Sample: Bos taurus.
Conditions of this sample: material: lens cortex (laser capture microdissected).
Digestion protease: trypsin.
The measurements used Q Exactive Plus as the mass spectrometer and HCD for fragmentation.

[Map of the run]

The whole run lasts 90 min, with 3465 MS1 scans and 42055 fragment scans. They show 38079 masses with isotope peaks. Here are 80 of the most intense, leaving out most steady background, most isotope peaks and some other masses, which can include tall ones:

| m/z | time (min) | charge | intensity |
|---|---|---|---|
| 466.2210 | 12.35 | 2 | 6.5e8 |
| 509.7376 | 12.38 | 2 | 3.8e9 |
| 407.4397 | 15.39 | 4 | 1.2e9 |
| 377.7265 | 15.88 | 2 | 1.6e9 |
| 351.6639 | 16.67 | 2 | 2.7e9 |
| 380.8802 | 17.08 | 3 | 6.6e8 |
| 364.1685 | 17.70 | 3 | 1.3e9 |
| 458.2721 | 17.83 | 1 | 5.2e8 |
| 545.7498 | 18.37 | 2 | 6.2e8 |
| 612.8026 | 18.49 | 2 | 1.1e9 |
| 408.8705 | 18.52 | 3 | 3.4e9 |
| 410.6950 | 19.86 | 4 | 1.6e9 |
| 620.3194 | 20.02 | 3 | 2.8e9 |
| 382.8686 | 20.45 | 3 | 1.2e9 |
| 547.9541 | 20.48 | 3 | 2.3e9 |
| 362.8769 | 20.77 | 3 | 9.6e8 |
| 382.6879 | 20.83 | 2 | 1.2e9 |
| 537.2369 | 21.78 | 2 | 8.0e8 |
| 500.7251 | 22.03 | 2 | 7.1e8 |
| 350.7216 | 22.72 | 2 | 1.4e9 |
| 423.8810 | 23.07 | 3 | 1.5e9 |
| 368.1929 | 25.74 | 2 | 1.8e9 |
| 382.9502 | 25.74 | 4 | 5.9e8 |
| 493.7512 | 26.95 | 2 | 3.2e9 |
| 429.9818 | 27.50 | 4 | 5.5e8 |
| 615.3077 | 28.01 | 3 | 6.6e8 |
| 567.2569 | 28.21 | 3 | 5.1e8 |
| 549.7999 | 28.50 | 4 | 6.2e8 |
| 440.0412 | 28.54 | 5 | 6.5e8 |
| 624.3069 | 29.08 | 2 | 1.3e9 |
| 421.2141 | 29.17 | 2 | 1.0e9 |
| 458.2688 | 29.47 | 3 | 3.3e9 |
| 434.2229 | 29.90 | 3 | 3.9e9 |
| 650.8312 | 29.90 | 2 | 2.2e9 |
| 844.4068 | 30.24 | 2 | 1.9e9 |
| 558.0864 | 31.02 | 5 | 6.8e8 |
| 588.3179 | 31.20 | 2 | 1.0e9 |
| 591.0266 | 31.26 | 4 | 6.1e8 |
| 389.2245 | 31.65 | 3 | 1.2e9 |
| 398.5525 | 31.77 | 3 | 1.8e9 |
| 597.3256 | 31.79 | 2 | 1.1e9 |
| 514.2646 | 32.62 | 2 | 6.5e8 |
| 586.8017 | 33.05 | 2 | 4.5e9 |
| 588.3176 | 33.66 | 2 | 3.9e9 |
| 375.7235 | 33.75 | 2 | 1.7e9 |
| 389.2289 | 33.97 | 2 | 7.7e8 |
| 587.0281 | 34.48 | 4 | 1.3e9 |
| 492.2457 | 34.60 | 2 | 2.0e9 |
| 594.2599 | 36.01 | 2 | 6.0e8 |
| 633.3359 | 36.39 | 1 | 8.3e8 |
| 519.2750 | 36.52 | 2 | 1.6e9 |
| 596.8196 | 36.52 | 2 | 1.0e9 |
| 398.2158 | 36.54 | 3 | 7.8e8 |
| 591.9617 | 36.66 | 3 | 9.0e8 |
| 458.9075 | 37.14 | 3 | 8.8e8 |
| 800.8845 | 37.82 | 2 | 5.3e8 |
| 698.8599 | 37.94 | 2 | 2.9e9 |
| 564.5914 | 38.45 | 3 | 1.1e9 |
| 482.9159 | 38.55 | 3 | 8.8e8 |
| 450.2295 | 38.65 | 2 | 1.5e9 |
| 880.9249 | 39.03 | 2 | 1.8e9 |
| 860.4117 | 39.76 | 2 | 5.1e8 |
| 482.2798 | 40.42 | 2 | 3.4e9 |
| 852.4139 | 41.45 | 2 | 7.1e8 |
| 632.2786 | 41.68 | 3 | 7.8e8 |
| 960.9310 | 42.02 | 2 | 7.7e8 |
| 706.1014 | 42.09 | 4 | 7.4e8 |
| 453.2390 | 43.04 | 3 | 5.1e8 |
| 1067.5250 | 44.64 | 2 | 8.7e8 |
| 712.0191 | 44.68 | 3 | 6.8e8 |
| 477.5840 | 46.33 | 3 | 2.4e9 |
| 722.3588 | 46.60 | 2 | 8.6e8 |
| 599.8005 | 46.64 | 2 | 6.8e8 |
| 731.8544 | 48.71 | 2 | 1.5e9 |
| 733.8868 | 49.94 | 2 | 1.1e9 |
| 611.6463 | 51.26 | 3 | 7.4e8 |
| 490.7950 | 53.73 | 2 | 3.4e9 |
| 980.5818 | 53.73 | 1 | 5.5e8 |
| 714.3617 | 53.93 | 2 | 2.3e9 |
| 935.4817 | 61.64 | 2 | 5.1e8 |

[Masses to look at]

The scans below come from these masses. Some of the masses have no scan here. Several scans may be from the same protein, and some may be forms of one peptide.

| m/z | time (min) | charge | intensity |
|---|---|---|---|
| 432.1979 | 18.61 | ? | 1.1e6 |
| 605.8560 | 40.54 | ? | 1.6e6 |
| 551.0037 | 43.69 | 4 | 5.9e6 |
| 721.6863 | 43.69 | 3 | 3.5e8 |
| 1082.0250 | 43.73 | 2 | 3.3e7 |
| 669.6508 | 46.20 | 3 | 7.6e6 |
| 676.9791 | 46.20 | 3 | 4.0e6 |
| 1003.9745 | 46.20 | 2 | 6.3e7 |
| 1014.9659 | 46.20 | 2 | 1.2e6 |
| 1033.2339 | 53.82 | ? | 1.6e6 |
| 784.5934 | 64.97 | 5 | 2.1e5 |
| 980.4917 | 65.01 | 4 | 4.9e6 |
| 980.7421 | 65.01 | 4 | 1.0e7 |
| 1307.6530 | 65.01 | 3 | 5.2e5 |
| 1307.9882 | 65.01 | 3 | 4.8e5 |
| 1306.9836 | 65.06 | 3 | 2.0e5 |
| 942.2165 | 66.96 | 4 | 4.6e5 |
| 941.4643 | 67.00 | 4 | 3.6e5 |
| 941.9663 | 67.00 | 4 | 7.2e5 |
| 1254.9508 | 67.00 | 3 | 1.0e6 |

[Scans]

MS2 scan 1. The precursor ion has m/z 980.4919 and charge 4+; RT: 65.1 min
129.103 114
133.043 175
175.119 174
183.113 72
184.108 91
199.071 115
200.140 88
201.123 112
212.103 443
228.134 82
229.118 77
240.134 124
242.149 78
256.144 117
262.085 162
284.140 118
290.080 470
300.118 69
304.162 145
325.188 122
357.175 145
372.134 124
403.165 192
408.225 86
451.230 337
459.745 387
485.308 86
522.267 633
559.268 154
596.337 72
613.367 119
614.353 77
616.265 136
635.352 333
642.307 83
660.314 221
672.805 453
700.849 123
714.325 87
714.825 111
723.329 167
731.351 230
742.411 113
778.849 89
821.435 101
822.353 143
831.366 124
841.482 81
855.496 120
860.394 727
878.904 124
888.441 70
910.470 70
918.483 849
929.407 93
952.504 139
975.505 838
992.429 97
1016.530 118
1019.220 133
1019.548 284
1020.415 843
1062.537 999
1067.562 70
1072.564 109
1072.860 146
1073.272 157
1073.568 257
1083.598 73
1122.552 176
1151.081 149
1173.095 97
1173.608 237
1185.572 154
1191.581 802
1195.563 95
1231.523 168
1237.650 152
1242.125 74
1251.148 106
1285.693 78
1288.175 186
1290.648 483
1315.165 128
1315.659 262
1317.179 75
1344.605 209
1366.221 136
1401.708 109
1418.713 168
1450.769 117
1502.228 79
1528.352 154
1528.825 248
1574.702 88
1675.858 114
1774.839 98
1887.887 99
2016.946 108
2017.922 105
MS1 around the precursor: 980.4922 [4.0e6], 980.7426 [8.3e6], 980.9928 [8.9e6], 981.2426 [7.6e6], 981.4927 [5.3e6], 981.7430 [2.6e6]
Peaks accounted for: y1+ +R 175.12, y2+ +E 304.16, y3+ +F 451.23, y4+ +A 522.27, y5+ +L 635.35, y6+ +W 821.44, y7+ +P 918.48, y7++ 459.75, y8+ +G 975.51, y9+ +S 1062.54, y10+ +E 1191.58, y11+ +V 1290.65, y12+ +Q 1418.71, y15+ +GSI 1675.86, y18++ +EKV 1016.53, y22++ 1237.65, y23++ +T 1288.18, b4+ 559.27, b5+ +T 660.31, b6+ +A 731.35, b7+ +E 860.39, b8+ +C[Carbamidomethyl] 1020.42, b10+ +PN 1231.52, b10++ 616.27, b11+ +L 1344.61, b11++ 672.81, b12++ +T 723.33, b13+ +E 1574.70, b14++ +S 831.37, b16+ +LL 1887.89, b17+ +E 2016.95, b19++ +KV 1122.55, y12-H2O++ 700.85, b5-H2O+ 642.31, b6-NH3+ 714.33, b6-H2O++ 357.18, b13-H2O++ 778.85, b15-H2O++ 878.90, b21-H2O++ 1185.57, b22-H2O++ 1242.13, a8+ 992.43, int. SL-H2O 183.11, int. PN-CO 184.11, int. NL-CO 200.14, int. SL 201.12, int. PN 212.10, int. NL 228.13, int. VE 229.12, int. IQ 242.15, int. PW-CO 256.14, int. C[Carbamidomethyl]E-CO 262.09, int. PW 284.14, int. C[Carbamidomethyl]E 290.08, int. PNL 325.19, int. C[Carbamidomethyl]PN 372.13, int. C[Carbamidomethyl]EL 403.17, C(cam) immonium 133.04
Candidates:
#1 RC[Carbamidomethyl]ELTAEC[Carbamidomethyl]PNLTESLLEKVGSIQVESGPWLAFER (secure)
Source protein: Beta-crystallin B3 (CRYBB3, P19141)

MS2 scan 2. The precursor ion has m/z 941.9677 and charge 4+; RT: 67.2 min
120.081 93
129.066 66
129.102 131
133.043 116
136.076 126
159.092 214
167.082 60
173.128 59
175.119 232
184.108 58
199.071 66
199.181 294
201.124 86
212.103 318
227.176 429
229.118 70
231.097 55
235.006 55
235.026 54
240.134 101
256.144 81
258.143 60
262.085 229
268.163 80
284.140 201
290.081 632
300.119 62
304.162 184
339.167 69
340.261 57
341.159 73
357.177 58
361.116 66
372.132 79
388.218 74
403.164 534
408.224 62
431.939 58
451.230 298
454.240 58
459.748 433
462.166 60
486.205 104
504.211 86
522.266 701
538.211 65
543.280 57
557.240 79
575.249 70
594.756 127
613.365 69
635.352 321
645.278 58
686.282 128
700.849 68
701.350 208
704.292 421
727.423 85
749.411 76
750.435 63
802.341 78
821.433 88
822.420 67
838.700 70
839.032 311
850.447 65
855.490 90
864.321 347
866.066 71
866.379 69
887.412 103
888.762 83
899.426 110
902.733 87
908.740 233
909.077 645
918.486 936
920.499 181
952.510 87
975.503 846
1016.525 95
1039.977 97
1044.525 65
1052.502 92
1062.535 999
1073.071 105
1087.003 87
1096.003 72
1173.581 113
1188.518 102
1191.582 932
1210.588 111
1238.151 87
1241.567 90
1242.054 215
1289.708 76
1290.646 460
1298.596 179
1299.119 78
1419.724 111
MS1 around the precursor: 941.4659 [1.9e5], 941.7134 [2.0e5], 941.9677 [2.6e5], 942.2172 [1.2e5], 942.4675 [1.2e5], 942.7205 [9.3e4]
Peaks accounted for: y1+ +R 175.12, y2+ +E 304.16, y3+ +F 451.23, y4+ +A 522.27, y5+ +L 635.35, y6+ +W 821.43, y7+ +P 918.49, y7++ 459.75, y8+ +G 975.50, y9+ +S 1062.54, y10+ +E 1191.58, y11+ +V 1290.65, y18++ 1016.53, y19++ +L 1073.07, b2+ +C[Carbamidomethyl]E 290.08, b3+ +L 403.16, b4+ +T 504.21, b5+ +A 575.25, b6+ +E 704.29, b7+ +C[Carbamidomethyl] 864.32, y9-H2O+ 1044.53, y10-H2O+ 1173.58, y12-H2O++ 700.85, y12-NH3++ 701.35, b4-H2O+ 486.21, b5-H2O+ 557.24, b6-H2O+ 686.28, a1+ 133.04, a2+ 262.09, int. SL-CO 173.13, int. PN-CO 184.11, int. LL-CO 199.18, int. SL 201.12, int. PN 212.10, int. LL 227.18, int. VE 229.12, int. TE 231.10, int. EK-H2O 240.13, int. PW-CO 256.14, int. EK 258.14, int. PW 284.14, int. QVE-H2O 339.17, int. GPW 341.16, int. QVE 357.18, int. AEC[Carbamidomethyl] 361.12, int. C[Carbamidomethyl]PN 372.13, int. TAEC[Carbamidomethyl] 462.17, F immonium 120.08, W immonium 159.09
Candidates:
#1 C[Carbamidomethyl]ELTAEC[Carbamidomethyl]PNLTESLLEKVGSIQVESGPWLAFER picked at isotope +2 (secure)
Source protein: Beta-crystallin B3 (CRYBB3, P19141)

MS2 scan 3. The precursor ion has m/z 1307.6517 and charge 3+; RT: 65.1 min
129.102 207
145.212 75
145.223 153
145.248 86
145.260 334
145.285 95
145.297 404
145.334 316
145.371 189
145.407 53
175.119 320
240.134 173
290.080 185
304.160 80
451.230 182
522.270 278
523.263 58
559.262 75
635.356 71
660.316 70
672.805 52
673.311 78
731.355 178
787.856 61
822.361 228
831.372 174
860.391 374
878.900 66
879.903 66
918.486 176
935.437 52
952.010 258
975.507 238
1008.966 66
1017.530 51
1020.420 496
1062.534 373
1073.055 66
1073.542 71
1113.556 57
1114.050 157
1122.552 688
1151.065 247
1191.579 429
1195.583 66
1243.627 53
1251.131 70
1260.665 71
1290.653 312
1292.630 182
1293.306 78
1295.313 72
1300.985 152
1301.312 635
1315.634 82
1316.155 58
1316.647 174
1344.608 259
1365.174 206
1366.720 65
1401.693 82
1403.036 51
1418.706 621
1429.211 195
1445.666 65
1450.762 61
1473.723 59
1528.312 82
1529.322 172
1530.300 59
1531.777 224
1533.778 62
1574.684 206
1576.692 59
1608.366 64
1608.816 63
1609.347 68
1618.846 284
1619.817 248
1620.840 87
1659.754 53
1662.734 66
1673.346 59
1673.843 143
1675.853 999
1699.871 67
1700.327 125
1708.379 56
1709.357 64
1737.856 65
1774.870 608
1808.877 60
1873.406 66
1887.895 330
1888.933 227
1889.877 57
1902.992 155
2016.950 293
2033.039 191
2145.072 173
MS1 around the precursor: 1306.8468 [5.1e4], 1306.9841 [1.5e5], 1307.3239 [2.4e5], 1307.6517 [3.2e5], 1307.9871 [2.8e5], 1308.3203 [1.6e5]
Peaks accounted for: y1+ +R 175.12, y2+ +E 304.16, y3+ +F 451.23, y4+ +A 522.27, y5+ +L 635.36, y7+ +PW 918.49, y8+ +G 975.51, y9+ +S 1062.53, y10+ +E 1191.58, y11+ +V 1290.65, y12+ +Q 1418.71, y13+ +I 1531.78, y14+ +S 1618.85, y15+ +G 1675.85, y17+ +KV 1902.99, y17++ 952.01, y19++ +LE 1073.06, y27++ 1530.30, b4+ 559.26, b5+ +T 660.32, b6+ +A 731.36, b7+ +E 860.39, b8+ +C[Carbamidomethyl] 1020.42, b11+ +PNL 1344.61, b11++ 672.81, b12+ +T 1445.67, b13+ +E 1574.68, b13++ 787.86, b14++ +S 831.37, b16+ +LL 1887.90, b17+ +E 2016.95, b17++ 1008.97, b18+ +K 2145.07, b19++ +V 1122.55, b20++ +G 1151.07, b22++ +SI 1251.13, b25++ +QVE 1429.21, y9-NH3++ 523.26, y12-NH3+ 1401.69, y33-NH3++ 1873.41, b14-H2O++ 822.36, b15-H2O++ 878.90, b16-H2O++ 935.44, b19-H2O++ 1113.56, b19-NH3++ 1114.05, precursor-H2O+++ 1300.99, precursor-NH3+++ 1301.31, int. C[Carbamidomethyl]E 290.08, b11++ isotope 673.31
Candidates:
#1 RC[Carbamidomethyl]ELTAEC[Carbamidomethyl]PNLTESLLEKVGSIQVESGPWLAFER picked at isotope +2 (secure)
Source protein: Beta-crystallin B3 (CRYBB3, P19141)

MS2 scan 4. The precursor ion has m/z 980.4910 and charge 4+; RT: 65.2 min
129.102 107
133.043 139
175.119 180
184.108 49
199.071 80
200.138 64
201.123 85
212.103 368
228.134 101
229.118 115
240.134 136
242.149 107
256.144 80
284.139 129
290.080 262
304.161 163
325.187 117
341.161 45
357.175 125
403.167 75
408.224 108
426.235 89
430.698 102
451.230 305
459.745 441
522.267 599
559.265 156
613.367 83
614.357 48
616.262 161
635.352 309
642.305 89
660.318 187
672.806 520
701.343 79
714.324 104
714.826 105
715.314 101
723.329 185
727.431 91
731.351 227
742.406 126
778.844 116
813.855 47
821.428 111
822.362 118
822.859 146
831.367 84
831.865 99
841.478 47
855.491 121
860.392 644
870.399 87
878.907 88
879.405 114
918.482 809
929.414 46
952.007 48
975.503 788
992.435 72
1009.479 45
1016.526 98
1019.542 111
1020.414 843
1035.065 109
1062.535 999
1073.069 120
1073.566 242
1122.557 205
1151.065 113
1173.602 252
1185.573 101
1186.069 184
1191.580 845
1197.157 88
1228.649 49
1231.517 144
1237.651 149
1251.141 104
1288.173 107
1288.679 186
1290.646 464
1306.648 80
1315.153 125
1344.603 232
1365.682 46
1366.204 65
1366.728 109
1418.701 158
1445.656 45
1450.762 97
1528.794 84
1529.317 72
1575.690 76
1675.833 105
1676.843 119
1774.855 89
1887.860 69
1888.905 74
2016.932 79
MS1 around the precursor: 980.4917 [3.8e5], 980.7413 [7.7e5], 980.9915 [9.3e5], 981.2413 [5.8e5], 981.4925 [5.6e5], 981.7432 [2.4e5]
Same precursor as scan 1 and at about the same time. The peaks in common include scan 1's y9+, y10+, y11+, y12+, y15+, y18++, y22++ and y23++.
Peaks accounted for: y1+ +R 175.12, y2+ +E 304.16, y3+ +F 451.23, y4+ +A 522.27, y5+ +L 635.35, y6+ +W 821.43, y7+ +P 918.48, y7++ 459.75, y8+ +G 975.50, y9+ +S 1062.54, y10+ +E 1191.58, y11+ +V 1290.65, y12+ +Q 1418.70, y15+ +GSI 1675.83, y17++ +KV 952.01, y18++ +E 1016.53, y19++ +L 1073.07, y22++ +ESL 1237.65, y23++ +T 1288.17, b4+ 559.27, b5+ +T 660.32, b6+ +A 731.35, b7+ +E 860.39, b7++ 430.70, b8+ +C[Carbamidomethyl] 1020.41, b10+ +PN 1231.52, b10++ 616.26, b11+ +L 1344.60, b11++ 672.81, b12+ +T 1445.66, b12++ 723.33, b14++ +ES 831.37, b17+ +LLE 2016.93, b19++ +KV 1122.56, b20++ +G 1151.07, b23++ +SIQ 1315.15, y12-NH3++ 701.34, y22-H2O++ 1228.65, b5-H2O+ 642.31, b6-NH3+ 714.32, b6-H2O++ 357.18, b13-H2O++ 778.84, b14-H2O++ 822.36, b14-NH3++ 822.86, b15-H2O++ 878.91, b21-H2O++ 1185.57, b21-NH3++ 1186.07, b23-NH3++ 1306.65, a8+ 992.44, int. PN-CO 184.11, int. NL-CO 200.14, int. SL 201.12, int. PN 212.10, int. NL 228.13, int. VE 229.12, int. IQ 242.15, int. PW-CO 256.14, int. PW 284.14, int. C[Carbamidomethyl]E 290.08, int. PNL 325.19, int. GPW 341.16, int. C[Carbamidomethyl]EL 403.17, int. PNLT 426.24, C(cam) immonium 133.04, b14++ isotope 831.87, b15-H2O++ isotope 879.41, y19++ isotope 1073.57, y23++ isotope 1288.68, y15+ isotope 1676.84
Candidates:
#1 RC[Carbamidomethyl]ELTAEC[Carbamidomethyl]PNLTESLLEKVGSIQVESGPWLAFER (secure)
Source protein: Beta-crystallin B3 (CRYBB3, P19141)

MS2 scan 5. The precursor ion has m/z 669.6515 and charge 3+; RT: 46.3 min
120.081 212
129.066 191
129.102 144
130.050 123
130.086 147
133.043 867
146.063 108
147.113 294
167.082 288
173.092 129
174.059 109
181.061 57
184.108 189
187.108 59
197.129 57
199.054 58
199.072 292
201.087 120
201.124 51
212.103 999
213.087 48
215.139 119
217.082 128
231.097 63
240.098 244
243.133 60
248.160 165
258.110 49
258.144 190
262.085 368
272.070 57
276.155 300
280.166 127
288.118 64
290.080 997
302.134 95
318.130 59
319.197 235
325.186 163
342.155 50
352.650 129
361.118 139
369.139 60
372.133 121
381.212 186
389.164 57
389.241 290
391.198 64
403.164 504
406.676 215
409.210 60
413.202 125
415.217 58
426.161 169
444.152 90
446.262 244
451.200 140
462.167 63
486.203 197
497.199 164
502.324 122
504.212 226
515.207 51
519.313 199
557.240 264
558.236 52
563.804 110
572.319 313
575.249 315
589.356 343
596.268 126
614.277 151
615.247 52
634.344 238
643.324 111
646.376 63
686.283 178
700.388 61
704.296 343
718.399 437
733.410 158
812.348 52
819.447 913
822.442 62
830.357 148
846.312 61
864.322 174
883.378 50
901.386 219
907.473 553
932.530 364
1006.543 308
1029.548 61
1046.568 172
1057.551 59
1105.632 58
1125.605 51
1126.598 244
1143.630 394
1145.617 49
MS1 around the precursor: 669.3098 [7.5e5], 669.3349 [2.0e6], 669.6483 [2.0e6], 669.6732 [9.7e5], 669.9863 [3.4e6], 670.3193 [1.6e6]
Peaks accounted for: y1+ +K 147.11, y2+ +E 276.16, y3+ +L 389.24, y4+ +L 502.32, y5+ +S 589.36, y6+ +E 718.40, y7+ +T 819.45, y8+ +L 932.53, y9+ +N 1046.57, y10+ +P 1143.63, y10++ 572.32, b2+ +C[Carbamidomethyl]E 290.08, b3+ +L 403.16, b4+ +T 504.21, b5+ +A 575.25, b6+ +E 704.30, b7+ +C[Carbamidomethyl] 864.32, y1-H2O+ 129.10, y1-NH3+ 130.09, y2-H2O+ 258.14, y6-H2O+ 700.39, y9-NH3+ 1029.55, y10-H2O+ 1125.61, y10-NH3+ 1126.60, y10-NH3++ 563.80, y11-H2O++ 643.32, b2-H2O+ 272.07, b4-H2O+ 486.20, b5-H2O+ 557.24, b6-H2O+ 686.28, b7-H2O+ 846.31, a1+ 133.04, a2+ 262.09, int. TA 173.09, int. PN-CO 184.11, int. LT-H2O 197.13, int. ES-H2O 199.07, int. AE 201.09, int. SL 201.12, int. PN 212.10, int. TE-H2O 213.09, int. LT 215.14, int. ES 217.08, int. TE 231.10, int. EL 243.13, int. TAE 302.13, int. TES 318.13, int. PNL 325.19, int. AEC[Carbamidomethyl] 361.12, int. C[Carbamidomethyl]PN 372.13, int. ELTA 415.22, int. TAEC[Carbamidomethyl] 462.17
Candidates:
#1 C[Carbamidomethyl]ELTAEC[Carbamidomethyl]PNLTESLLEK (secure)
Source protein: Beta-crystallin B3 (CRYBB3, P19141)

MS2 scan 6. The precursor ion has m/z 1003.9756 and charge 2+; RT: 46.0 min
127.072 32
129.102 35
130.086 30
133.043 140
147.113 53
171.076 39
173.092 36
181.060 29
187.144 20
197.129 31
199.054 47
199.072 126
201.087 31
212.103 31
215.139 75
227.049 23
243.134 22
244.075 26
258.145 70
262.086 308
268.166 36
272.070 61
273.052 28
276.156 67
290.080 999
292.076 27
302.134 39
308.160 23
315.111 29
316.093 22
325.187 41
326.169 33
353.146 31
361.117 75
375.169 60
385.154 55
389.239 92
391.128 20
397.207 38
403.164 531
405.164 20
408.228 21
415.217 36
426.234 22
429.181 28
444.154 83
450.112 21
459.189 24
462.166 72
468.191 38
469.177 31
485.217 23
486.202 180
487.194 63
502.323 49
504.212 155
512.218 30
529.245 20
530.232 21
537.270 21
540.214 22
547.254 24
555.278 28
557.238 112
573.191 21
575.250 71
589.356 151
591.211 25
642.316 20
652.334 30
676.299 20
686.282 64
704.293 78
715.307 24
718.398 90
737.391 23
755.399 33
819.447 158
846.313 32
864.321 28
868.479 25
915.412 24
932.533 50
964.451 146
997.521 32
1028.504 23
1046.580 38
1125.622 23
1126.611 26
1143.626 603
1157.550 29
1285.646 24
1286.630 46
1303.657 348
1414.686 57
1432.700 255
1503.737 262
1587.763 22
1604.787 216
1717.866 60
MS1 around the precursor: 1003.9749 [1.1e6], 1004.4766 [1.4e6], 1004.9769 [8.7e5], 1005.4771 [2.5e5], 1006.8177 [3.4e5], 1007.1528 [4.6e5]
The same neutral mass as scan 5, in a different charge state and at about the same time. Recurring here: that scan's y3+, y4+, y5+, y6+, y7+, y8+, y9+ and y10+.
Peaks accounted for: y1+ +K 147.11, y2+ +E 276.16, y3+ +L 389.24, y4+ +L 502.32, y5+ +S 589.36, y6+ +E 718.40, y7+ +T 819.45, y8+ +L 932.53, y9+ +N 1046.58, y10+ +P 1143.63, y11+ +C[Carbamidomethyl] 1303.66, y11++ 652.33, y12+ +E 1432.70, y13+ +A 1503.74, y14+ +T 1604.79, y15+ +L 1717.87, b2+ +C[Carbamidomethyl]E 290.08, b3+ +L 403.16, b4+ +T 504.21, b5+ +A 575.25, b6+ +E 704.29, b7+ +C[Carbamidomethyl] 864.32, y1-H2O+ 129.10, y1-NH3+ 130.09, y2-H2O+ 258.15, y10-H2O+ 1125.62, y11-H2O+ 1285.65, y11-NH3+ 1286.63, y12-H2O+ 1414.69, y14-NH3+ 1587.76, b2-H2O+ 272.07, b3-H2O+ 385.15, b4-H2O+ 486.20, b5-H2O+ 557.24, b6-H2O+ 686.28, b7-H2O+ 846.31, a1+ 133.04, a2+ 262.09, a3+ 375.17, a5+ 547.25, a6+ 676.30, int. TA 173.09, int. LT-CO 187.14, int. LT-H2O 197.13, int. AE 201.09, int. PN 212.10, int. LT 215.14, int. EL 243.13, int. TAE 302.13, int. PNL 325.19, int. AEC[Carbamidomethyl] 361.12, int. ELTA 415.22, int. PNLT 426.23, int. TAEC[Carbamidomethyl] 462.17, int. C[Carbamidomethyl]PNL 485.22, int. PNLTE 555.28
Candidates:
#1 C[Carbamidomethyl]ELTAEC[Carbamidomethyl]PNLTESLLEK (secure)
Source protein: Beta-crystallin B3 (CRYBB3, P19141)

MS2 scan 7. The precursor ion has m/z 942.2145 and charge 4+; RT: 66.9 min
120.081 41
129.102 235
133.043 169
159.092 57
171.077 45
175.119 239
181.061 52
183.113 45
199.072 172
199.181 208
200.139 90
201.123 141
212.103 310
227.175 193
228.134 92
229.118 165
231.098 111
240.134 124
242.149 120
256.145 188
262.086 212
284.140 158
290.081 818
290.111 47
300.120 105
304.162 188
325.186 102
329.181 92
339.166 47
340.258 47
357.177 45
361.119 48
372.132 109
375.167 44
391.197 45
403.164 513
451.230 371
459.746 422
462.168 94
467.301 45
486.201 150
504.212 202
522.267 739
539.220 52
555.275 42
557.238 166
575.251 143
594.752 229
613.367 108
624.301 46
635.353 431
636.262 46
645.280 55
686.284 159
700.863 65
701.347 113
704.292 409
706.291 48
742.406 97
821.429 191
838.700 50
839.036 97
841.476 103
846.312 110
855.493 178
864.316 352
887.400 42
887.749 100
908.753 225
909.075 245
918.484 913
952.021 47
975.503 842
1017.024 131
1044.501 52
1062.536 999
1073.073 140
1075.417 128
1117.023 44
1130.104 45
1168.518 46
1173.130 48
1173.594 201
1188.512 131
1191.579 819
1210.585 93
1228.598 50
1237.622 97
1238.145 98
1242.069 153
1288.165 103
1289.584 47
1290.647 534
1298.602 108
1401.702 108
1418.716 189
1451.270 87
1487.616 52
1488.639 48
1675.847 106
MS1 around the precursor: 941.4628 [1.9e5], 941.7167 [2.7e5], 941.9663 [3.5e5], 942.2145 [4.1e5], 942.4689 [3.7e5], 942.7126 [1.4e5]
Peaks accounted for: y1+ +R 175.12, y2+ +E 304.16, y3+ +F 451.23, y4+ +A 522.27, y5+ +L 635.35, y6+ +W 821.43, y7+ +P 918.48, y7++ 459.75, y8+ +G 975.50, y9+ +S 1062.54, y10+ +E 1191.58, y11+ +V 1290.65, y12+ +Q 1418.72, y15+ +GSI 1675.85, y19++ 1073.07, y21++ +SL 1173.13, y23++ +TE 1288.17, b2+ +C[Carbamidomethyl]E 290.08, b3+ +L 403.16, b4+ +T 504.21, b5+ +A 575.25, b6+ +E 704.29, b7+ +C[Carbamidomethyl] 864.32, b9+ +PN 1075.42, b10+ +L 1188.51, b18++ 1044.50, y12-NH3++ 701.35, b4-H2O+ 486.20, b5-H2O+ 557.24, b6-H2O+ 686.28, b7-H2O+ 846.31, b13-H2O+ 1487.62, b22-NH3++ 1228.60, a1+ 133.04, a2+ 262.09, a3+ 375.17, int. SL-H2O 183.11, int. LL-CO 199.18, int. NL-CO 200.14, int. SL 201.12, int. PN 212.10, int. LL 227.18, int. NL 228.13, int. VE 229.12, int. TE 231.10, int. IQ 242.15, int. PW-CO 256.15, int. PW 284.14, int. PNL 325.19, int. NLT 329.18, int. QVE-H2O 339.17, int. QVE 357.18, int. AEC[Carbamidomethyl] 361.12, int. C[Carbamidomethyl]PN 372.13, int. TAEC[Carbamidomethyl] 462.17, int. PNLTE 555.28, F immonium 120.08, W immonium 159.09
Candidates:
#1 C[Carbamidomethyl]ELTAEC[Carbamidomethyl]PNLTESLLEKVGSIQVESGPWLAFER picked at isotope +3 (secure)
Source protein: Beta-crystallin B3 (CRYBB3, P19141)

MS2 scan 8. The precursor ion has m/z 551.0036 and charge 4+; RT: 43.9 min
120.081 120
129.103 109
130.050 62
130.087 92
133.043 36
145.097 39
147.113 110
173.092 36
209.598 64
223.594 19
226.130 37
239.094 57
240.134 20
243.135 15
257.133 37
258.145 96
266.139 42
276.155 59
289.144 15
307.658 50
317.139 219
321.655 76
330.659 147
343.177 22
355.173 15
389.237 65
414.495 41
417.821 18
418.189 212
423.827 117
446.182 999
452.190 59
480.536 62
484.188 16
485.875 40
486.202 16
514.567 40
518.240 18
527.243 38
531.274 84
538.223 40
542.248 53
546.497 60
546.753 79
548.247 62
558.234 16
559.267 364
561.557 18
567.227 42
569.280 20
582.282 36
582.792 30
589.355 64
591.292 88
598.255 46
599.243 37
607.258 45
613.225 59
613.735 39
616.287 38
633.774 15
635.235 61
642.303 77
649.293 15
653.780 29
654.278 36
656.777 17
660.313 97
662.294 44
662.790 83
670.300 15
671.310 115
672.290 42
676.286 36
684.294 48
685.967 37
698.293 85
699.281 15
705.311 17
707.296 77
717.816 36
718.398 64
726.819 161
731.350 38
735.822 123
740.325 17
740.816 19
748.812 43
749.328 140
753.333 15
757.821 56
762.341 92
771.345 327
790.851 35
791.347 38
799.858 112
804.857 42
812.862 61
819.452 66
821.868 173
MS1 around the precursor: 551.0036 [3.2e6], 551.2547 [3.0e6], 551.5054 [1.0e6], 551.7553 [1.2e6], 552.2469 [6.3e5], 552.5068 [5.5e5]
Peaks accounted for: no ion series assigned
Candidates: no peptide assigned

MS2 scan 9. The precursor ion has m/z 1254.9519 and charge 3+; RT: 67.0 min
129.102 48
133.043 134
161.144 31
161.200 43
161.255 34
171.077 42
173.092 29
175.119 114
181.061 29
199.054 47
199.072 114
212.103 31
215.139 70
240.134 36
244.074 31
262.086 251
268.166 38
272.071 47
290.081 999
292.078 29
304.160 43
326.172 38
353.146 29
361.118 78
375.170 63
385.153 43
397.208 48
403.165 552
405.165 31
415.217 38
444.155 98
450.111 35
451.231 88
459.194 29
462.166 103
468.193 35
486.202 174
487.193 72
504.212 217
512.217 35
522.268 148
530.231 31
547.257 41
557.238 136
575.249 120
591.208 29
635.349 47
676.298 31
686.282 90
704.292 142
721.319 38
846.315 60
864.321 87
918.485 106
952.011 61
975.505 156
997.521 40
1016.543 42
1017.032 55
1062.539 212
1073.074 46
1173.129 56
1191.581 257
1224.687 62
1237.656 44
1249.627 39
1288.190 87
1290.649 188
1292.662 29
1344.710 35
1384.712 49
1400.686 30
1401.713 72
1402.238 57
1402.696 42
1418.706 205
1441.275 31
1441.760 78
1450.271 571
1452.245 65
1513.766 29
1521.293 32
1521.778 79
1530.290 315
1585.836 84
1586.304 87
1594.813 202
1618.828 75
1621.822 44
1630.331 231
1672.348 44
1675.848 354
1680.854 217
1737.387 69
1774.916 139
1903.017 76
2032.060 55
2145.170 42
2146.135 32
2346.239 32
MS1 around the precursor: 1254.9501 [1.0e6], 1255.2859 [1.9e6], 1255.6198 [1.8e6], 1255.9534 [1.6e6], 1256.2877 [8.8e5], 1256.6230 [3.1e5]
Compared with scan 4, the neutral mass is about 156.10 Da lighter. The peaks in common include that scan's y10+, y11+, y12+, y15+, y17++, y19++, y22++ and y23++. Moved by the same mass: scan 4's b4+ to 403.17 (b3+ here), b5+ to 504.21 (b4+ here), b6+ to 575.25 (b5+ here), b7+ to 704.29 (b6+ here), b8+ to 864.32 (b7+ here).
Peaks accounted for: y1+ +R 175.12, y2+ +E 304.16, y3+ +F 451.23, y4+ +A 522.27, y5+ +L 635.35, y7+ +PW 918.49, y8+ +G 975.51, y9+ +S 1062.54, y10+ +E 1191.58, y11+ +V 1290.65, y12+ +Q 1418.71, y14+ +SI 1618.83, y15+ +G 1675.85, y16+ +V 1774.92, y17+ +K 1903.02, y17++ 952.01, y18+ +E 2032.06, y19++ +L 1073.07, y21++ +SL 1173.13, y22++ +E 1237.66, y23++ +T 1288.19, y24++ +L 1344.71, y26++ +PN 1450.27, y27++ +C[Carbamidomethyl] 1530.29, y28++ +E 1594.81, y29++ +A 1630.33, y30++ +T 1680.85, y31++ +L 1737.39, b2+ +C[Carbamidomethyl]E 290.08, b3+ +L 403.17, b4+ +T 504.21, b5+ +A 575.25, b6+ +E 704.29, b7+ +C[Carbamidomethyl] 864.32, y12-H2O+ 1400.69, y13-H2O+ 1513.77, y26-H2O++ 1441.28, y26-NH3++ 1441.76, y27-H2O++ 1521.29, y27-NH3++ 1521.78, y28-NH3++ 1586.30, y29-NH3++ 1621.82, y30-NH3++ 1672.35, b2-H2O+ 272.07, b3-H2O+ 385.15, b4-H2O+ 486.20, b5-H2O+ 557.24, b6-H2O+ 686.28, b7-H2O+ 846.32, a1+ 133.04, a2+ 262.09, a3+ 375.17, a5+ 547.26, a6+ 676.30, int. TA 173.09, int. PN 212.10, int. LT 215.14, int. AEC[Carbamidomethyl] 361.12, int. ELTA 415.22, int. TAEC[Carbamidomethyl] 462.17
Candidates:
#1 C[Carbamidomethyl]ELTAEC[Carbamidomethyl]PNLTESLLEKVGSIQVESGPWLAFER (secure)
Source protein: Beta-crystallin B3 (CRYBB3, P19141)

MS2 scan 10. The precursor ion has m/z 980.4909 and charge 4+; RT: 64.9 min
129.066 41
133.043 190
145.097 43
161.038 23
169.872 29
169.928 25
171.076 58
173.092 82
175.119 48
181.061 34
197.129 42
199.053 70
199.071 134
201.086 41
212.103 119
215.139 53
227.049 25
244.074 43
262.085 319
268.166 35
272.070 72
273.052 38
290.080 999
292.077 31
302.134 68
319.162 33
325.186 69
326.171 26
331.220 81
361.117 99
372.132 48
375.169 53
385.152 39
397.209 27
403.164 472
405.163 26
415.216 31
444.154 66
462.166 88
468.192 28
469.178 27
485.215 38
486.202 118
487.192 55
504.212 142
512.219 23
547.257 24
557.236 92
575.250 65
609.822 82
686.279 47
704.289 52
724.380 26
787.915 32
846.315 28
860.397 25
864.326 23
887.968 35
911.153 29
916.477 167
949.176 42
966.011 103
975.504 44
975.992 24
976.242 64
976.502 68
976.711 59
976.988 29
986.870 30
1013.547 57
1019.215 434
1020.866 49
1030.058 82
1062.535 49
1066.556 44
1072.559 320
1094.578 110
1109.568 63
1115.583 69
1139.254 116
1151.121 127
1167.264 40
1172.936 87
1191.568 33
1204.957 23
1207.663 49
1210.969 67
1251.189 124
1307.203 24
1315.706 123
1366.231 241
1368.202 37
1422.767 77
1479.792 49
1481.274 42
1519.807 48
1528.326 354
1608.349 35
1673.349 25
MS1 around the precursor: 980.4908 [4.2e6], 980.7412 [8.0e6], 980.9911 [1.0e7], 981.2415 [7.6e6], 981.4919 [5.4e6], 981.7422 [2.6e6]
Against scan 9, the neutral mass is about 156.10 Da heavier. The peaks in common include that scan's b2+, b3+, b4+, b5+, b6+, b7+ and y1+. Moved by the same mass, divided by the ion's charge: that scan's y17++ to 1030.06 (y18++ here), y19++ to 1151.12 (y20++ here), y21++ to 1251.19 (y22++ here), y22++ to 1315.71 (y23++ here), y23++ to 1366.23 (y24++ here).
Peaks accounted for: y1+ +R 175.12, y2+ +R 331.22, y10++ 609.82, y13++ +QVE 787.92, y15++ +SI 887.97, y16++ +G 916.48, y17++ +V 966.01, y18++ +K 1030.06, y19++ +E 1094.58, y20++ +L 1151.12, y21++ +L 1207.66, y22++ +S 1251.19, y23++ +E 1315.71, y24++ +T 1366.23, y24+++ 911.15, y25++ +L 1422.77, y26++ +N 1479.79, y26+++ 986.87, y27++ +P 1528.33, y27+++ 1019.22, y28++ +C[Carbamidomethyl] 1608.35, y28+++ 1072.56, y29+++ +E 1115.58, y30+++ +A 1139.25, y31+++ +T 1172.94, b2+ +C[Carbamidomethyl]E 290.08, b3+ +L 403.16, b4+ +T 504.21, b5+ +A 575.25, b6+ +E 704.29, b7+ +C[Carbamidomethyl] 864.33, y23-NH3++ 1307.20, y27-NH3++ 1519.81, b2-H2O+ 272.07, b3-H2O+ 385.15, b4-H2O+ 486.20, b5-H2O+ 557.24, b6-H2O+ 686.28, b7-H2O+ 846.32, a1+ 133.04, a2+ 262.09, a3+ 375.17, a5+ 547.26, precursor-H2O++++ 975.99, precursor-NH3++++ 976.24, int. TA-CO 145.10, int. TA 173.09, int. LT-H2O 197.13, int. AE 201.09, int. PN 212.10, int. LT 215.14, int. TAE 302.13, int. PNL 325.19, int. AEC[Carbamidomethyl] 361.12, int. C[Carbamidomethyl]PN 372.13, int. TAEC[Carbamidomethyl] 462.17, int. C[Carbamidomethyl]PNL 485.22
Candidates:
#1 C[Carbamidomethyl]ELTAEC[Carbamidomethyl]PNLTESLLEKVGSIQVESGPWLAFERR (secure)
Source protein: Beta-crystallin B3 (CRYBB3, P19141)

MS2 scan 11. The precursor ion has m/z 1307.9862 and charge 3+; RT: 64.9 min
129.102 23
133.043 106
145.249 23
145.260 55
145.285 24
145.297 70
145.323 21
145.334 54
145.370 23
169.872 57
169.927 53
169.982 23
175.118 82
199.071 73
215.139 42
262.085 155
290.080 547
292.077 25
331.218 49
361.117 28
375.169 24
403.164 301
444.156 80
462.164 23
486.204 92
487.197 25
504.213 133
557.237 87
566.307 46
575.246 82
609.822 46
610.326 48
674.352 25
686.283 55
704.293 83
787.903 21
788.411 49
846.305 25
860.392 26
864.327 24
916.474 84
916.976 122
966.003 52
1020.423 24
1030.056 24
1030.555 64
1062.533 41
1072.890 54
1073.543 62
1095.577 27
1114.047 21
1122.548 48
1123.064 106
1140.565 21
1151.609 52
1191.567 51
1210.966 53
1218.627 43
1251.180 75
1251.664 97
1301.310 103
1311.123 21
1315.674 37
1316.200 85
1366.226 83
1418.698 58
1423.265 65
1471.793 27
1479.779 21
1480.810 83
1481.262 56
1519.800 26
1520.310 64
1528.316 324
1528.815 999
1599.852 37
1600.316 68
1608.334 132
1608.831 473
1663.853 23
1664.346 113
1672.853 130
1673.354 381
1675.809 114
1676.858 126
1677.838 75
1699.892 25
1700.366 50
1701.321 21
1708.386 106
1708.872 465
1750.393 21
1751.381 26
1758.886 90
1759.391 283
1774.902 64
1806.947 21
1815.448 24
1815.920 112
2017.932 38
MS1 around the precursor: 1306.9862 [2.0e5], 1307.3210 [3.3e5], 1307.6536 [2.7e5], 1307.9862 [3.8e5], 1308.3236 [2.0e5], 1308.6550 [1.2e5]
Peaks accounted for: y1+ +R 175.12, y2+ +R 331.22, y9++ 566.31, y10+ +S 1218.63, y10++ 609.82, y11++ +E 674.35, y13++ +QV 787.90, y15+ +SI 1774.90, y16++ +G 916.47, y17++ +V 966.00, y18++ +K 1030.06, y22++ 1251.18, y24++ +TE 1366.23, y26++ +NL 1479.78, y27++ +P 1528.32, y28++ +C[Carbamidomethyl] 1608.33, y29++ +E 1672.85, y30++ +A 1708.39, y31++ +T 1758.89, y32++ +L 1815.45, b2+ +C[Carbamidomethyl]E 290.08, b3+ +L 403.16, b4+ +T 504.21, b5+ +A 575.25, b6+ +E 704.29, b7+ +C[Carbamidomethyl] 864.33, y27-NH3++ 1519.80, y29-H2O++ 1663.85, y29-NH3++ 1664.35, y31-NH3++ 1750.39, y32-NH3++ 1806.95, b4-H2O+ 486.20, b5-H2O+ 557.24, b6-H2O+ 686.28, b7-H2O+ 846.31, a1+ 133.04, a2+ 262.09, a3+ 375.17, precursor-NH3+++ 1301.31, int. AEC[Carbamidomethyl] 361.12, int. TAEC[Carbamidomethyl] 462.16, y10++ isotope 610.33, y13++ isotope 788.41, y16++ isotope 916.98, y18++ isotope 1030.56, y27-NH3++ isotope 1520.31, y27++ isotope 1528.82, y28++ isotope 1608.83, y29++ isotope 1673.35, y31++ isotope 1759.39
Candidates:
#1 C[Carbamidomethyl]ELTAEC[Carbamidomethyl]PNLTESLLEKVGSIQVESGPWLAFERR picked at isotope +3 (probable)
#2 C[Carbamidomethyl]ELTAEC[Carbamidomethyl]PN[Deamidated]LTESLLEKVGSIQVESGPWLAFERR picked at isotope +2 (outside chance)
The extra dalton could be deamidation or an isotope peak.
Source protein: Beta-crystallin B3 (CRYBB3, P19141)

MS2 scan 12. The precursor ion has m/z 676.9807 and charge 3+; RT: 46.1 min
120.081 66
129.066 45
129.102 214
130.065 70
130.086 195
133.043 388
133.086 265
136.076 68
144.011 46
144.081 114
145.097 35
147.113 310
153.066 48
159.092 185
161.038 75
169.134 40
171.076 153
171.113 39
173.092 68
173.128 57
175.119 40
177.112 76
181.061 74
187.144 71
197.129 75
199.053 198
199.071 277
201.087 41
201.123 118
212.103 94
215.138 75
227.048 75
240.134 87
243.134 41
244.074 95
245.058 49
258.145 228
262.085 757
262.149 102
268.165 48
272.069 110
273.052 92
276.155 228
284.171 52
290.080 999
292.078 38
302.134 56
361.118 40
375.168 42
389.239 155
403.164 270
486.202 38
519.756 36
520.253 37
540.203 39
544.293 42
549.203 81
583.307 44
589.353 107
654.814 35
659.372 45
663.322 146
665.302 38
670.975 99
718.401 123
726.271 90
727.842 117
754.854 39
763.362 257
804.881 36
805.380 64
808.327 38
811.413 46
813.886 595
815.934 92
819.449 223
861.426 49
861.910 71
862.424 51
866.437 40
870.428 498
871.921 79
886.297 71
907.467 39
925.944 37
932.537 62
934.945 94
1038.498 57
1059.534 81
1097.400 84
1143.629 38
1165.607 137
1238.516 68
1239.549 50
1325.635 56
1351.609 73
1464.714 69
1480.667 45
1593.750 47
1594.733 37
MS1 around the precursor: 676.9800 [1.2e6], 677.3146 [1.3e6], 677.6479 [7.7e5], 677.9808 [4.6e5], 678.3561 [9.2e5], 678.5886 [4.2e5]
Relative to scan 6, this peptide measures about 21.98 Da heavier. The peaks in common include scan 6's y1+, y2+, y3+, y5+, y6+, y7+, y8+ and y10+. Moved by the same mass: that scan's b6+ to 726.27, b7+ to 886.30.
Peaks accounted for: y1+ +K 147.11, y2+ +E 276.16, y3+ +L 389.24, y5+ +SL 589.35, y6+ +E 718.40, y7+ +T 819.45, y8+ +L 932.54, y10+ +PN 1143.63, y12++ +E[Cation:Na]C[Carbamidomethyl] 727.84, y13++ +A 763.36, y14++ +T 813.89, y15++ +L 870.43, y16++ +E 934.95, b2+ +C[Carbamidomethyl]E 290.08, b3+ +L 403.16, b6+ +TAE[Cation:Na] 726.27, b7+ +C[Carbamidomethyl] 886.30, b9+ +PN 1097.40, y1-H2O+ 129.10, y1-NH3+ 130.09, y2-H2O+ 258.15, y13-NH3++ 754.85, y14-H2O++ 804.88, y14-NH3++ 805.38, y15-H2O++ 861.43, y15-NH3++ 861.91, y16-H2O++ 925.94, b2-H2O+ 272.07, b4-H2O+ 486.20, a1+ 133.04, a2+ 262.09, a3+ 375.17, precursor-H2O+++ 670.98, int. TA-CO 145.10, int. TA 173.09, int. SL-CO 173.13, int. LT-CO 187.14, int. LT-H2O 197.13, int. SL 201.12, int. PN 212.10, int. LT 215.14, int. EL 243.13
Candidates:
#1 C[Carbamidomethyl]ELTAEC[Carbamidomethyl]PNLTESLLEK and a sodium ion in place of a proton (+21.982 Da), position not fixed by the fragments (probable)
Source protein: Beta-crystallin B3 (CRYBB3, P19141)

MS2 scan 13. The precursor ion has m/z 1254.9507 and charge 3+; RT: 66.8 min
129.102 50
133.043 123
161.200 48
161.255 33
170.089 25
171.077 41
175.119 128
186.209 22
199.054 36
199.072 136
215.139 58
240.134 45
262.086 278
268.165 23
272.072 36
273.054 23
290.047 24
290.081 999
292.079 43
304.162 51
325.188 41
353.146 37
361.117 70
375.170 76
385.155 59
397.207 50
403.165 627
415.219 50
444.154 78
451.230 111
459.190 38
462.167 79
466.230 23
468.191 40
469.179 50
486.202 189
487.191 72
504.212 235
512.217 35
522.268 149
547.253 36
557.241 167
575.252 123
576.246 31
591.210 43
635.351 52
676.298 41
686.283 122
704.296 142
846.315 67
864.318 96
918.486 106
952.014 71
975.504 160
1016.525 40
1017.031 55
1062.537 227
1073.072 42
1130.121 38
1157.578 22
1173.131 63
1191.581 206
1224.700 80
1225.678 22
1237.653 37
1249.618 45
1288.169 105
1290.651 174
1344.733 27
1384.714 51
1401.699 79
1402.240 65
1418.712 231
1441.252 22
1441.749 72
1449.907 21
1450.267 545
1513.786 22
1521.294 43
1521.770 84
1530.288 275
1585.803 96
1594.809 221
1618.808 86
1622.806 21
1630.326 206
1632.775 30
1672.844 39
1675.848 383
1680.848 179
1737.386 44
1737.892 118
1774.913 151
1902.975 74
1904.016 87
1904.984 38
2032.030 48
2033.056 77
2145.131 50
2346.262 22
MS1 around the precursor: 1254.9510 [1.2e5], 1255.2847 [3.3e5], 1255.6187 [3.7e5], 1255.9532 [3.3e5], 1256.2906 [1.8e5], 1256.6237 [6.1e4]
The same precursor as scan 9 and at about the same time. Recurring here: that scan's y22++, y23++, y26++, y27++, y28++, y29++, y30++ and y31++.
Peaks accounted for: y1+ +R 175.12, y2+ +E 304.16, y3+ +F 451.23, y4+ +A 522.27, y5+ +L 635.35, y7+ +PW 918.49, y8+ +G 975.50, y9+ +S 1062.54, y10+ +E 1191.58, y11+ +V 1290.65, y12+ +Q 1418.71, y15+ +GSI 1675.85, y16+ +V 1774.91, y17++ +K 952.01, y18++ +E 1016.53, y19+ +L 2145.13, y19++ 1073.07, y21++ +SL 1173.13, y22++ +E 1237.65, y23++ +T 1288.17, y26++ +PNL 1450.27, y27++ +C[Carbamidomethyl] 1530.29, y28++ +E 1594.81, y29++ +A 1630.33, y30++ +T 1680.85, y31++ +L 1737.39, b2+ +C[Carbamidomethyl]E 290.08, b3+ +L 403.17, b4+ +T 504.21, b5+ +A 575.25, b6+ +E 704.30, b7+ +C[Carbamidomethyl] 864.32, y13-H2O+ 1513.79, y26-H2O++ 1441.25, y26-NH3++ 1441.75, y27-NH3++ 1521.77, y28-H2O++ 1585.80, b2-H2O+ 272.07, b3-H2O+ 385.16, b4-H2O+ 486.20, b5-H2O+ 557.24, b6-H2O+ 686.28, b7-H2O+ 846.32, a1+ 133.04, a2+ 262.09, a3+ 375.17, a5+ 547.25, a6+ 676.30, int. LT 215.14, int. PNL 325.19, int. AEC[Carbamidomethyl] 361.12, int. ELTA 415.22, int. TAEC[Carbamidomethyl] 462.17, y18++ isotope 1017.03, y31++ isotope 1737.89
Candidates:
#1 C[Carbamidomethyl]ELTAEC[Carbamidomethyl]PNLTESLLEKVGSIQVESGPWLAFER (secure)
Source protein: Beta-crystallin B3 (CRYBB3, P19141)

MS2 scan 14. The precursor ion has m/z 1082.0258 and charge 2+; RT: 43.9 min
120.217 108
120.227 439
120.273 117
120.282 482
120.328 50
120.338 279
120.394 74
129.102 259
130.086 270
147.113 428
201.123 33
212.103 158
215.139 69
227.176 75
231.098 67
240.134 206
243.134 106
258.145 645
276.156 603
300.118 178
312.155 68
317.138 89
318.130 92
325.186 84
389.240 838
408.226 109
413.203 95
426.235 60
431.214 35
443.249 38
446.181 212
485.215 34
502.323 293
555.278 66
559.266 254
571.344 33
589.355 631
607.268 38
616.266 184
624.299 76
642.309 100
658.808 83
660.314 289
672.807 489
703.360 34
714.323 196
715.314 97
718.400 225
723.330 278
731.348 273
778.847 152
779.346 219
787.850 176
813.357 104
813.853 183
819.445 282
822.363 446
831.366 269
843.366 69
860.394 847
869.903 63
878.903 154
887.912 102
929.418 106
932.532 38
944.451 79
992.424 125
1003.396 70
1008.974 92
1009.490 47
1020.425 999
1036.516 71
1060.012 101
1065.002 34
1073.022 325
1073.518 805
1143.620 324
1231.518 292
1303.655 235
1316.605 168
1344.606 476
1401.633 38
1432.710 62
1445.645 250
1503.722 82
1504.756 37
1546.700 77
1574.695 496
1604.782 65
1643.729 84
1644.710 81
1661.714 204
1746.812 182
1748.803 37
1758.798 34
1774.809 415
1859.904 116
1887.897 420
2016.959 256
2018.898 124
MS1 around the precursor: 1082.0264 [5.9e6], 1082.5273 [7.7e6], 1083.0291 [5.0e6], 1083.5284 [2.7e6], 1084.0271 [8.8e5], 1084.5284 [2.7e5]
Against scan 6, this peptide measures about 156.10 Da heavier. The peaks in common include that scan's y6+, y7+, y8+, y10+, y11+, y12+, y13+ and y14+. Shifted by that mass: scan 6's b2+ to 446.18 (b3+ here), b3+ to 559.27 (b4+ here), b4+ to 660.31 (b5+ here), b5+ to 731.35 (b6+ here), b6+ to 860.39 (b7+ here).
Peaks accounted for: y1+ +K 147.11, y2+ +E 276.16, y3+ +L 389.24, y4+ +L 502.32, y5+ +S 589.36, y6+ +E 718.40, y7+ +T 819.45, y8+ +L 932.53, y10+ +PN 1143.62, y11+ +C[Carbamidomethyl] 1303.66, y12+ +E 1432.71, y13+ +A 1503.72, y14+ +T 1604.78, b2+ +RC[Carbamidomethyl] 317.14, b3+ +E 446.18, b4+ +L 559.27, b5+ +T 660.31, b6+ +A 731.35, b7+ +E 860.39, b8+ +C[Carbamidomethyl] 1020.43, b10+ +PN 1231.52, b10++ 616.27, b11+ +L 1344.61, b11++ 672.81, b12+ +T 1445.65, b12++ 723.33, b13+ +E 1574.70, b13++ 787.85, b14+ +S 1661.71, b14++ 831.37, b15+ +L 1774.81, b15++ 887.91, b16+ +L 1887.90, b16++ 944.45, b17++ +E 1008.97, y1-H2O+ 129.10, y1-NH3+ 130.09, y2-H2O+ 258.15, y5-H2O+ 571.34, b5-H2O+ 642.31, b6-NH3+ 714.32, b7-NH3+ 843.37, b8-NH3+ 1003.40, b13-H2O++ 778.85, b13-NH3++ 779.35, b14-H2O+ 1643.73, b14-NH3+ 1644.71, b14-H2O++ 822.36, b15-H2O++ 878.90, a6+ 703.36, a8+ 992.42, a11+ 1316.61, a13+ 1546.70, a15+ 1746.81, a16+ 1859.90, precursor-H2O++ 1073.02, precursor-NH3++ 1073.52, int. SL 201.12, int. PN 212.10, int. LT 215.14, int. LL 227.18, int. TE 231.10, int. EL 243.13, int. TES-H2O 300.12, int. TES 318.13, int. PNL 325.19, int. PNLT 426.24, int. LTES 431.21, int. ESLL 443.25, int. C[Carbamidomethyl]PNL 485.22, int. PNLTE 555.28
Candidates:
#1 RC[Carbamidomethyl]ELTAEC[Carbamidomethyl]PNLTESLLEK (secure)
Source protein: Beta-crystallin B3 (CRYBB3, P19141)

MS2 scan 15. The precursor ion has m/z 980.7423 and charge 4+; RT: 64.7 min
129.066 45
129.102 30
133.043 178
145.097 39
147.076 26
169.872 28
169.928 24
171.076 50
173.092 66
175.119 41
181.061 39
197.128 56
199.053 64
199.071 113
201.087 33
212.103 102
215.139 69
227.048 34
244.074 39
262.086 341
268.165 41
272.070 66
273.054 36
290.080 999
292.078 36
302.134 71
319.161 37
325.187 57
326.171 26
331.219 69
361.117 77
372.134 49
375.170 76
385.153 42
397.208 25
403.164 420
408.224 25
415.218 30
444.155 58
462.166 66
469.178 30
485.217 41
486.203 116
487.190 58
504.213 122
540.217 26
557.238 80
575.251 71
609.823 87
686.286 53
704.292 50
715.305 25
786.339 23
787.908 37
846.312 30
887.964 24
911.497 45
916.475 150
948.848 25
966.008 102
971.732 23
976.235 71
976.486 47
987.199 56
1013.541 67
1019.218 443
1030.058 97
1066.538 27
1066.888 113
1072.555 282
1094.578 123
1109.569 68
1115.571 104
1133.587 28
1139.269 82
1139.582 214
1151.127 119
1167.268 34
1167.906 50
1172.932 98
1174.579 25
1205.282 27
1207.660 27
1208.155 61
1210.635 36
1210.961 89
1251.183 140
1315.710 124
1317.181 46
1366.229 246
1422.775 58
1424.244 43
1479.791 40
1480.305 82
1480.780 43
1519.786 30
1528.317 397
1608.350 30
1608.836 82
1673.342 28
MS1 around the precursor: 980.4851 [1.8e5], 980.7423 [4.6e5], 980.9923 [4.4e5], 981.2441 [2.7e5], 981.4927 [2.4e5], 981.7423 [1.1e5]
Peaks accounted for: y1+ +R 175.12, y2+ +R 331.22, y10++ 609.82, y13++ +QVE 787.91, y15++ +SI 887.96, y16++ +G 916.48, y17++ +V 966.01, y18++ +K 1030.06, y19++ +E 1094.58, y20++ +L 1151.13, y21++ +L 1207.66, y22++ +S 1251.18, y23++ +E 1315.71, y24++ +T 1366.23, y25++ +L 1422.78, y25+++ 948.85, y26++ +N 1479.79, y27++ +P 1528.32, y27+++ 1019.22, y28+++ +C[Carbamidomethyl] 1072.56, y29+++ +E 1115.57, y31+++ +TA 1172.93, y32+++ +L 1210.64, b2+ +C[Carbamidomethyl]E 290.08, b3+ +L 403.16, b4+ +T 504.21, b5+ +A 575.25, b6+ +E 704.29, y27-NH3++ 1519.79, b2-H2O+ 272.07, b3-H2O+ 385.15, b4-H2O+ 486.20, b5-H2O+ 557.24, b6-H2O+ 686.29, b7-H2O+ 846.31, a1+ 133.04, a2+ 262.09, a3+ 375.17, precursor-NH3++++ 976.24, int. TA-CO 145.10, int. TA 173.09, int. LT-H2O 197.13, int. AE 201.09, int. PN 212.10, int. LT 215.14, int. TAE 302.13, int. PNL 325.19, int. AEC[Carbamidomethyl] 361.12, int. C[Carbamidomethyl]PN 372.13, int. ELTA 415.22, int. TAEC[Carbamidomethyl] 462.17, int. C[Carbamidomethyl]PNL 485.22, precursor-NH3++++ isotope 976.49, y21++ isotope 1208.16, y32+++ isotope 1210.96
Candidates:
#1 C[Carbamidomethyl]ELTAEC[Carbamidomethyl]PNLTESLLEKVGSIQVESGPWLAFERR picked at isotope +1 (secure)
Source protein: Beta-crystallin B3 (CRYBB3, P19141)

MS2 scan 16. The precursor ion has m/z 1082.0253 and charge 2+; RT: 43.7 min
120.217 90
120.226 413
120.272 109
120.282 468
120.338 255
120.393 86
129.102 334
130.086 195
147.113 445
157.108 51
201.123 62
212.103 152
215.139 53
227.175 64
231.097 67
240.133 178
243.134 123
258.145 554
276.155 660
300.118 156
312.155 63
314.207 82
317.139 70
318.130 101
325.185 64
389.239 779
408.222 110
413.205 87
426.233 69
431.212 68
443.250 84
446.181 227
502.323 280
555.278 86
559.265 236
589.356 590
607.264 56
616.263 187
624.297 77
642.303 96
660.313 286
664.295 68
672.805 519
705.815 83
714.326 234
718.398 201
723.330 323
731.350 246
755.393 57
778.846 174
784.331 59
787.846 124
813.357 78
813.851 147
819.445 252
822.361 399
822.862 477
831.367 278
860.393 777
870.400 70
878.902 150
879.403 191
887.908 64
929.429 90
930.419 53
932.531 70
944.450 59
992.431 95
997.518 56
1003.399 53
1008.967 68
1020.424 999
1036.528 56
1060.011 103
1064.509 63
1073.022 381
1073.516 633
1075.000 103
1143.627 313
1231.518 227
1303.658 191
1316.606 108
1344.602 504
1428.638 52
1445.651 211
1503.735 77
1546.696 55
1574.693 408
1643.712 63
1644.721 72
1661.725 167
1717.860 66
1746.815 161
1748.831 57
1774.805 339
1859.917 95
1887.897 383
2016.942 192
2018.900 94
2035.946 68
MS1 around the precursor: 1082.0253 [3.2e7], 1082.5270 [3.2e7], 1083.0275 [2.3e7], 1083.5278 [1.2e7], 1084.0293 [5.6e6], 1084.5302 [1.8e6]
Same precursor as scan 14 and at about the same time. Shared peaks include scan 14's y4+, y5+, y6+, y7+, y8+, y10+, y11+ and y13+.
Peaks accounted for: y1+ +K 147.11, y2+ +E 276.16, y3+ +L 389.24, y4+ +L 502.32, y5+ +S 589.36, y6+ +E 718.40, y7+ +T 819.45, y8+ +L 932.53, y10+ +PN 1143.63, y11+ +C[Carbamidomethyl] 1303.66, y13+ +AE 1503.74, y15+ +LT 1717.86, b2+ +RC[Carbamidomethyl] 317.14, b3+ +E 446.18, b4+ +L 559.27, b5+ +T 660.31, b6+ +A 731.35, b7+ +E 860.39, b8+ +C[Carbamidomethyl] 1020.42, b10+ +PN 1231.52, b10++ 616.26, b11+ +L 1344.60, b11++ 672.81, b12+ +T 1445.65, b12++ 723.33, b13+ +E 1574.69, b13++ 787.85, b14+ +S 1661.73, b14++ 831.37, b15+ +L 1774.81, b15++ 887.91, b16+ +L 1887.90, b16++ 944.45, b17+ +E 2016.94, b17++ 1008.97, y1-H2O+ 129.10, y1-NH3+ 130.09, y2-H2O+ 258.15, b5-H2O+ 642.30, b6-NH3+ 714.33, b8-NH3+ 1003.40, b10-H2O++ 607.26, b11-NH3++ 664.30, b13-H2O++ 778.85, b14-H2O+ 1643.71, b14-H2O++ 822.36, b15-H2O++ 878.90, a8+ 992.43, a11+ 1316.61, a13+ 1546.70, a15+ 1746.82, precursor-H2O++ 1073.02, precursor-NH3++ 1073.52, int. SL 201.12, int. PN 212.10, int. LT 215.14, int. LL 227.18, int. TE 231.10, int. EL 243.13, int. TES-H2O 300.12, int. SLL 314.21, int. TES 318.13, int. PNL 325.19, int. PNLT 426.23, int. LTES 431.21, int. ESLL 443.25, int. PNLTE 555.28, b14-H2O++ isotope 822.86, b15-H2O++ isotope 879.40, b14-H2O+ isotope 1644.72
Candidates:
#1 RC[Carbamidomethyl]ELTAEC[Carbamidomethyl]PNLTESLLEK (secure)
Source protein: Beta-crystallin B3 (CRYBB3, P19141)

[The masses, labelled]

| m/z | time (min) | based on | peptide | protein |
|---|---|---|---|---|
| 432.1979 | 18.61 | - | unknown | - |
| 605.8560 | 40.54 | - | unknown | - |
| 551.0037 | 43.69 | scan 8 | unknown | - |
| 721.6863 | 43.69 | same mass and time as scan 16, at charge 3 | RC[Carbamidomethyl]ELTAEC[Carbamidomethyl]PNLTESLLEK | CRYBB3 |
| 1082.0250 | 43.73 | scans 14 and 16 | RC[Carbamidomethyl]ELTAEC[Carbamidomethyl]PNLTESLLEK | CRYBB3 |
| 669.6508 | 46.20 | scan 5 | C[Carbamidomethyl]ELTAEC[Carbamidomethyl]PNLTESLLEK | CRYBB3 |
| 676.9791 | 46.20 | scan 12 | C[Carbamidomethyl]ELTAEC[Carbamidomethyl]PNLTESLLEK with a sodium ion in place of a proton (+21.982 Da) (unlocalised) | CRYBB3 |
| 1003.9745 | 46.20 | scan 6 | C[Carbamidomethyl]ELTAEC[Carbamidomethyl]PNLTESLLEK | CRYBB3 |
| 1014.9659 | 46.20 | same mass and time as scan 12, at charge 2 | C[Carbamidomethyl]ELTAEC[Carbamidomethyl]PNLTESLLEK plus a sodium ion in place of a proton (+21.982 Da), site not determined | CRYBB3 |
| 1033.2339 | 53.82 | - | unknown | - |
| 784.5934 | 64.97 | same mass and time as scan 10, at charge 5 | C[Carbamidomethyl]ELTAEC[Carbamidomethyl]PNLTESLLEKVGSIQVESGPWLAFERR | CRYBB3 |
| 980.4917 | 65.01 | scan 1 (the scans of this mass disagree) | RC[Carbamidomethyl]ELTAEC[Carbamidomethyl]PNLTESLLEKVGSIQVESGPWLAFER | CRYBB3 |
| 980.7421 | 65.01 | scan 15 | C[Carbamidomethyl]ELTAEC[Carbamidomethyl]PNLTESLLEKVGSIQVESGPWLAFERR picked at isotope +1 | CRYBB3 |
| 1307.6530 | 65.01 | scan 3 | RC[Carbamidomethyl]ELTAEC[Carbamidomethyl]PNLTESLLEKVGSIQVESGPWLAFER picked at isotope +2 | CRYBB3 |
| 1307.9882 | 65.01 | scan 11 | C[Carbamidomethyl]ELTAEC[Carbamidomethyl]PNLTESLLEKVGSIQVESGPWLAFERR picked at isotope +3 | CRYBB3 |
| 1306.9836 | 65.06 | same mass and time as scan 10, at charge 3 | C[Carbamidomethyl]ELTAEC[Carbamidomethyl]PNLTESLLEKVGSIQVESGPWLAFERR | CRYBB3 |
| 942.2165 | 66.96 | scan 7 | C[Carbamidomethyl]ELTAEC[Carbamidomethyl]PNLTESLLEKVGSIQVESGPWLAFER picked at isotope +3 | CRYBB3 |
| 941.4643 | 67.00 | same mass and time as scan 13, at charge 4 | C[Carbamidomethyl]ELTAEC[Carbamidomethyl]PNLTESLLEKVGSIQVESGPWLAFER | CRYBB3 |
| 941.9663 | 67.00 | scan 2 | C[Carbamidomethyl]ELTAEC[Carbamidomethyl]PNLTESLLEKVGSIQVESGPWLAFER picked at isotope +2 | CRYBB3 |
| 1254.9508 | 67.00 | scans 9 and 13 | C[Carbamidomethyl]ELTAEC[Carbamidomethyl]PNLTESLLEKVGSIQVESGPWLAFER | CRYBB3 |

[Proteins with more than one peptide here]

- Scans 1, 2, 3, 4, 5, 6, 7, 9, 10, 11, 12, 13, 14, 15 and 16: 5 peptides of Beta-crystallin B3 (CRYBB3, P19141). These scans cover residues 38-72 of its 211 residues.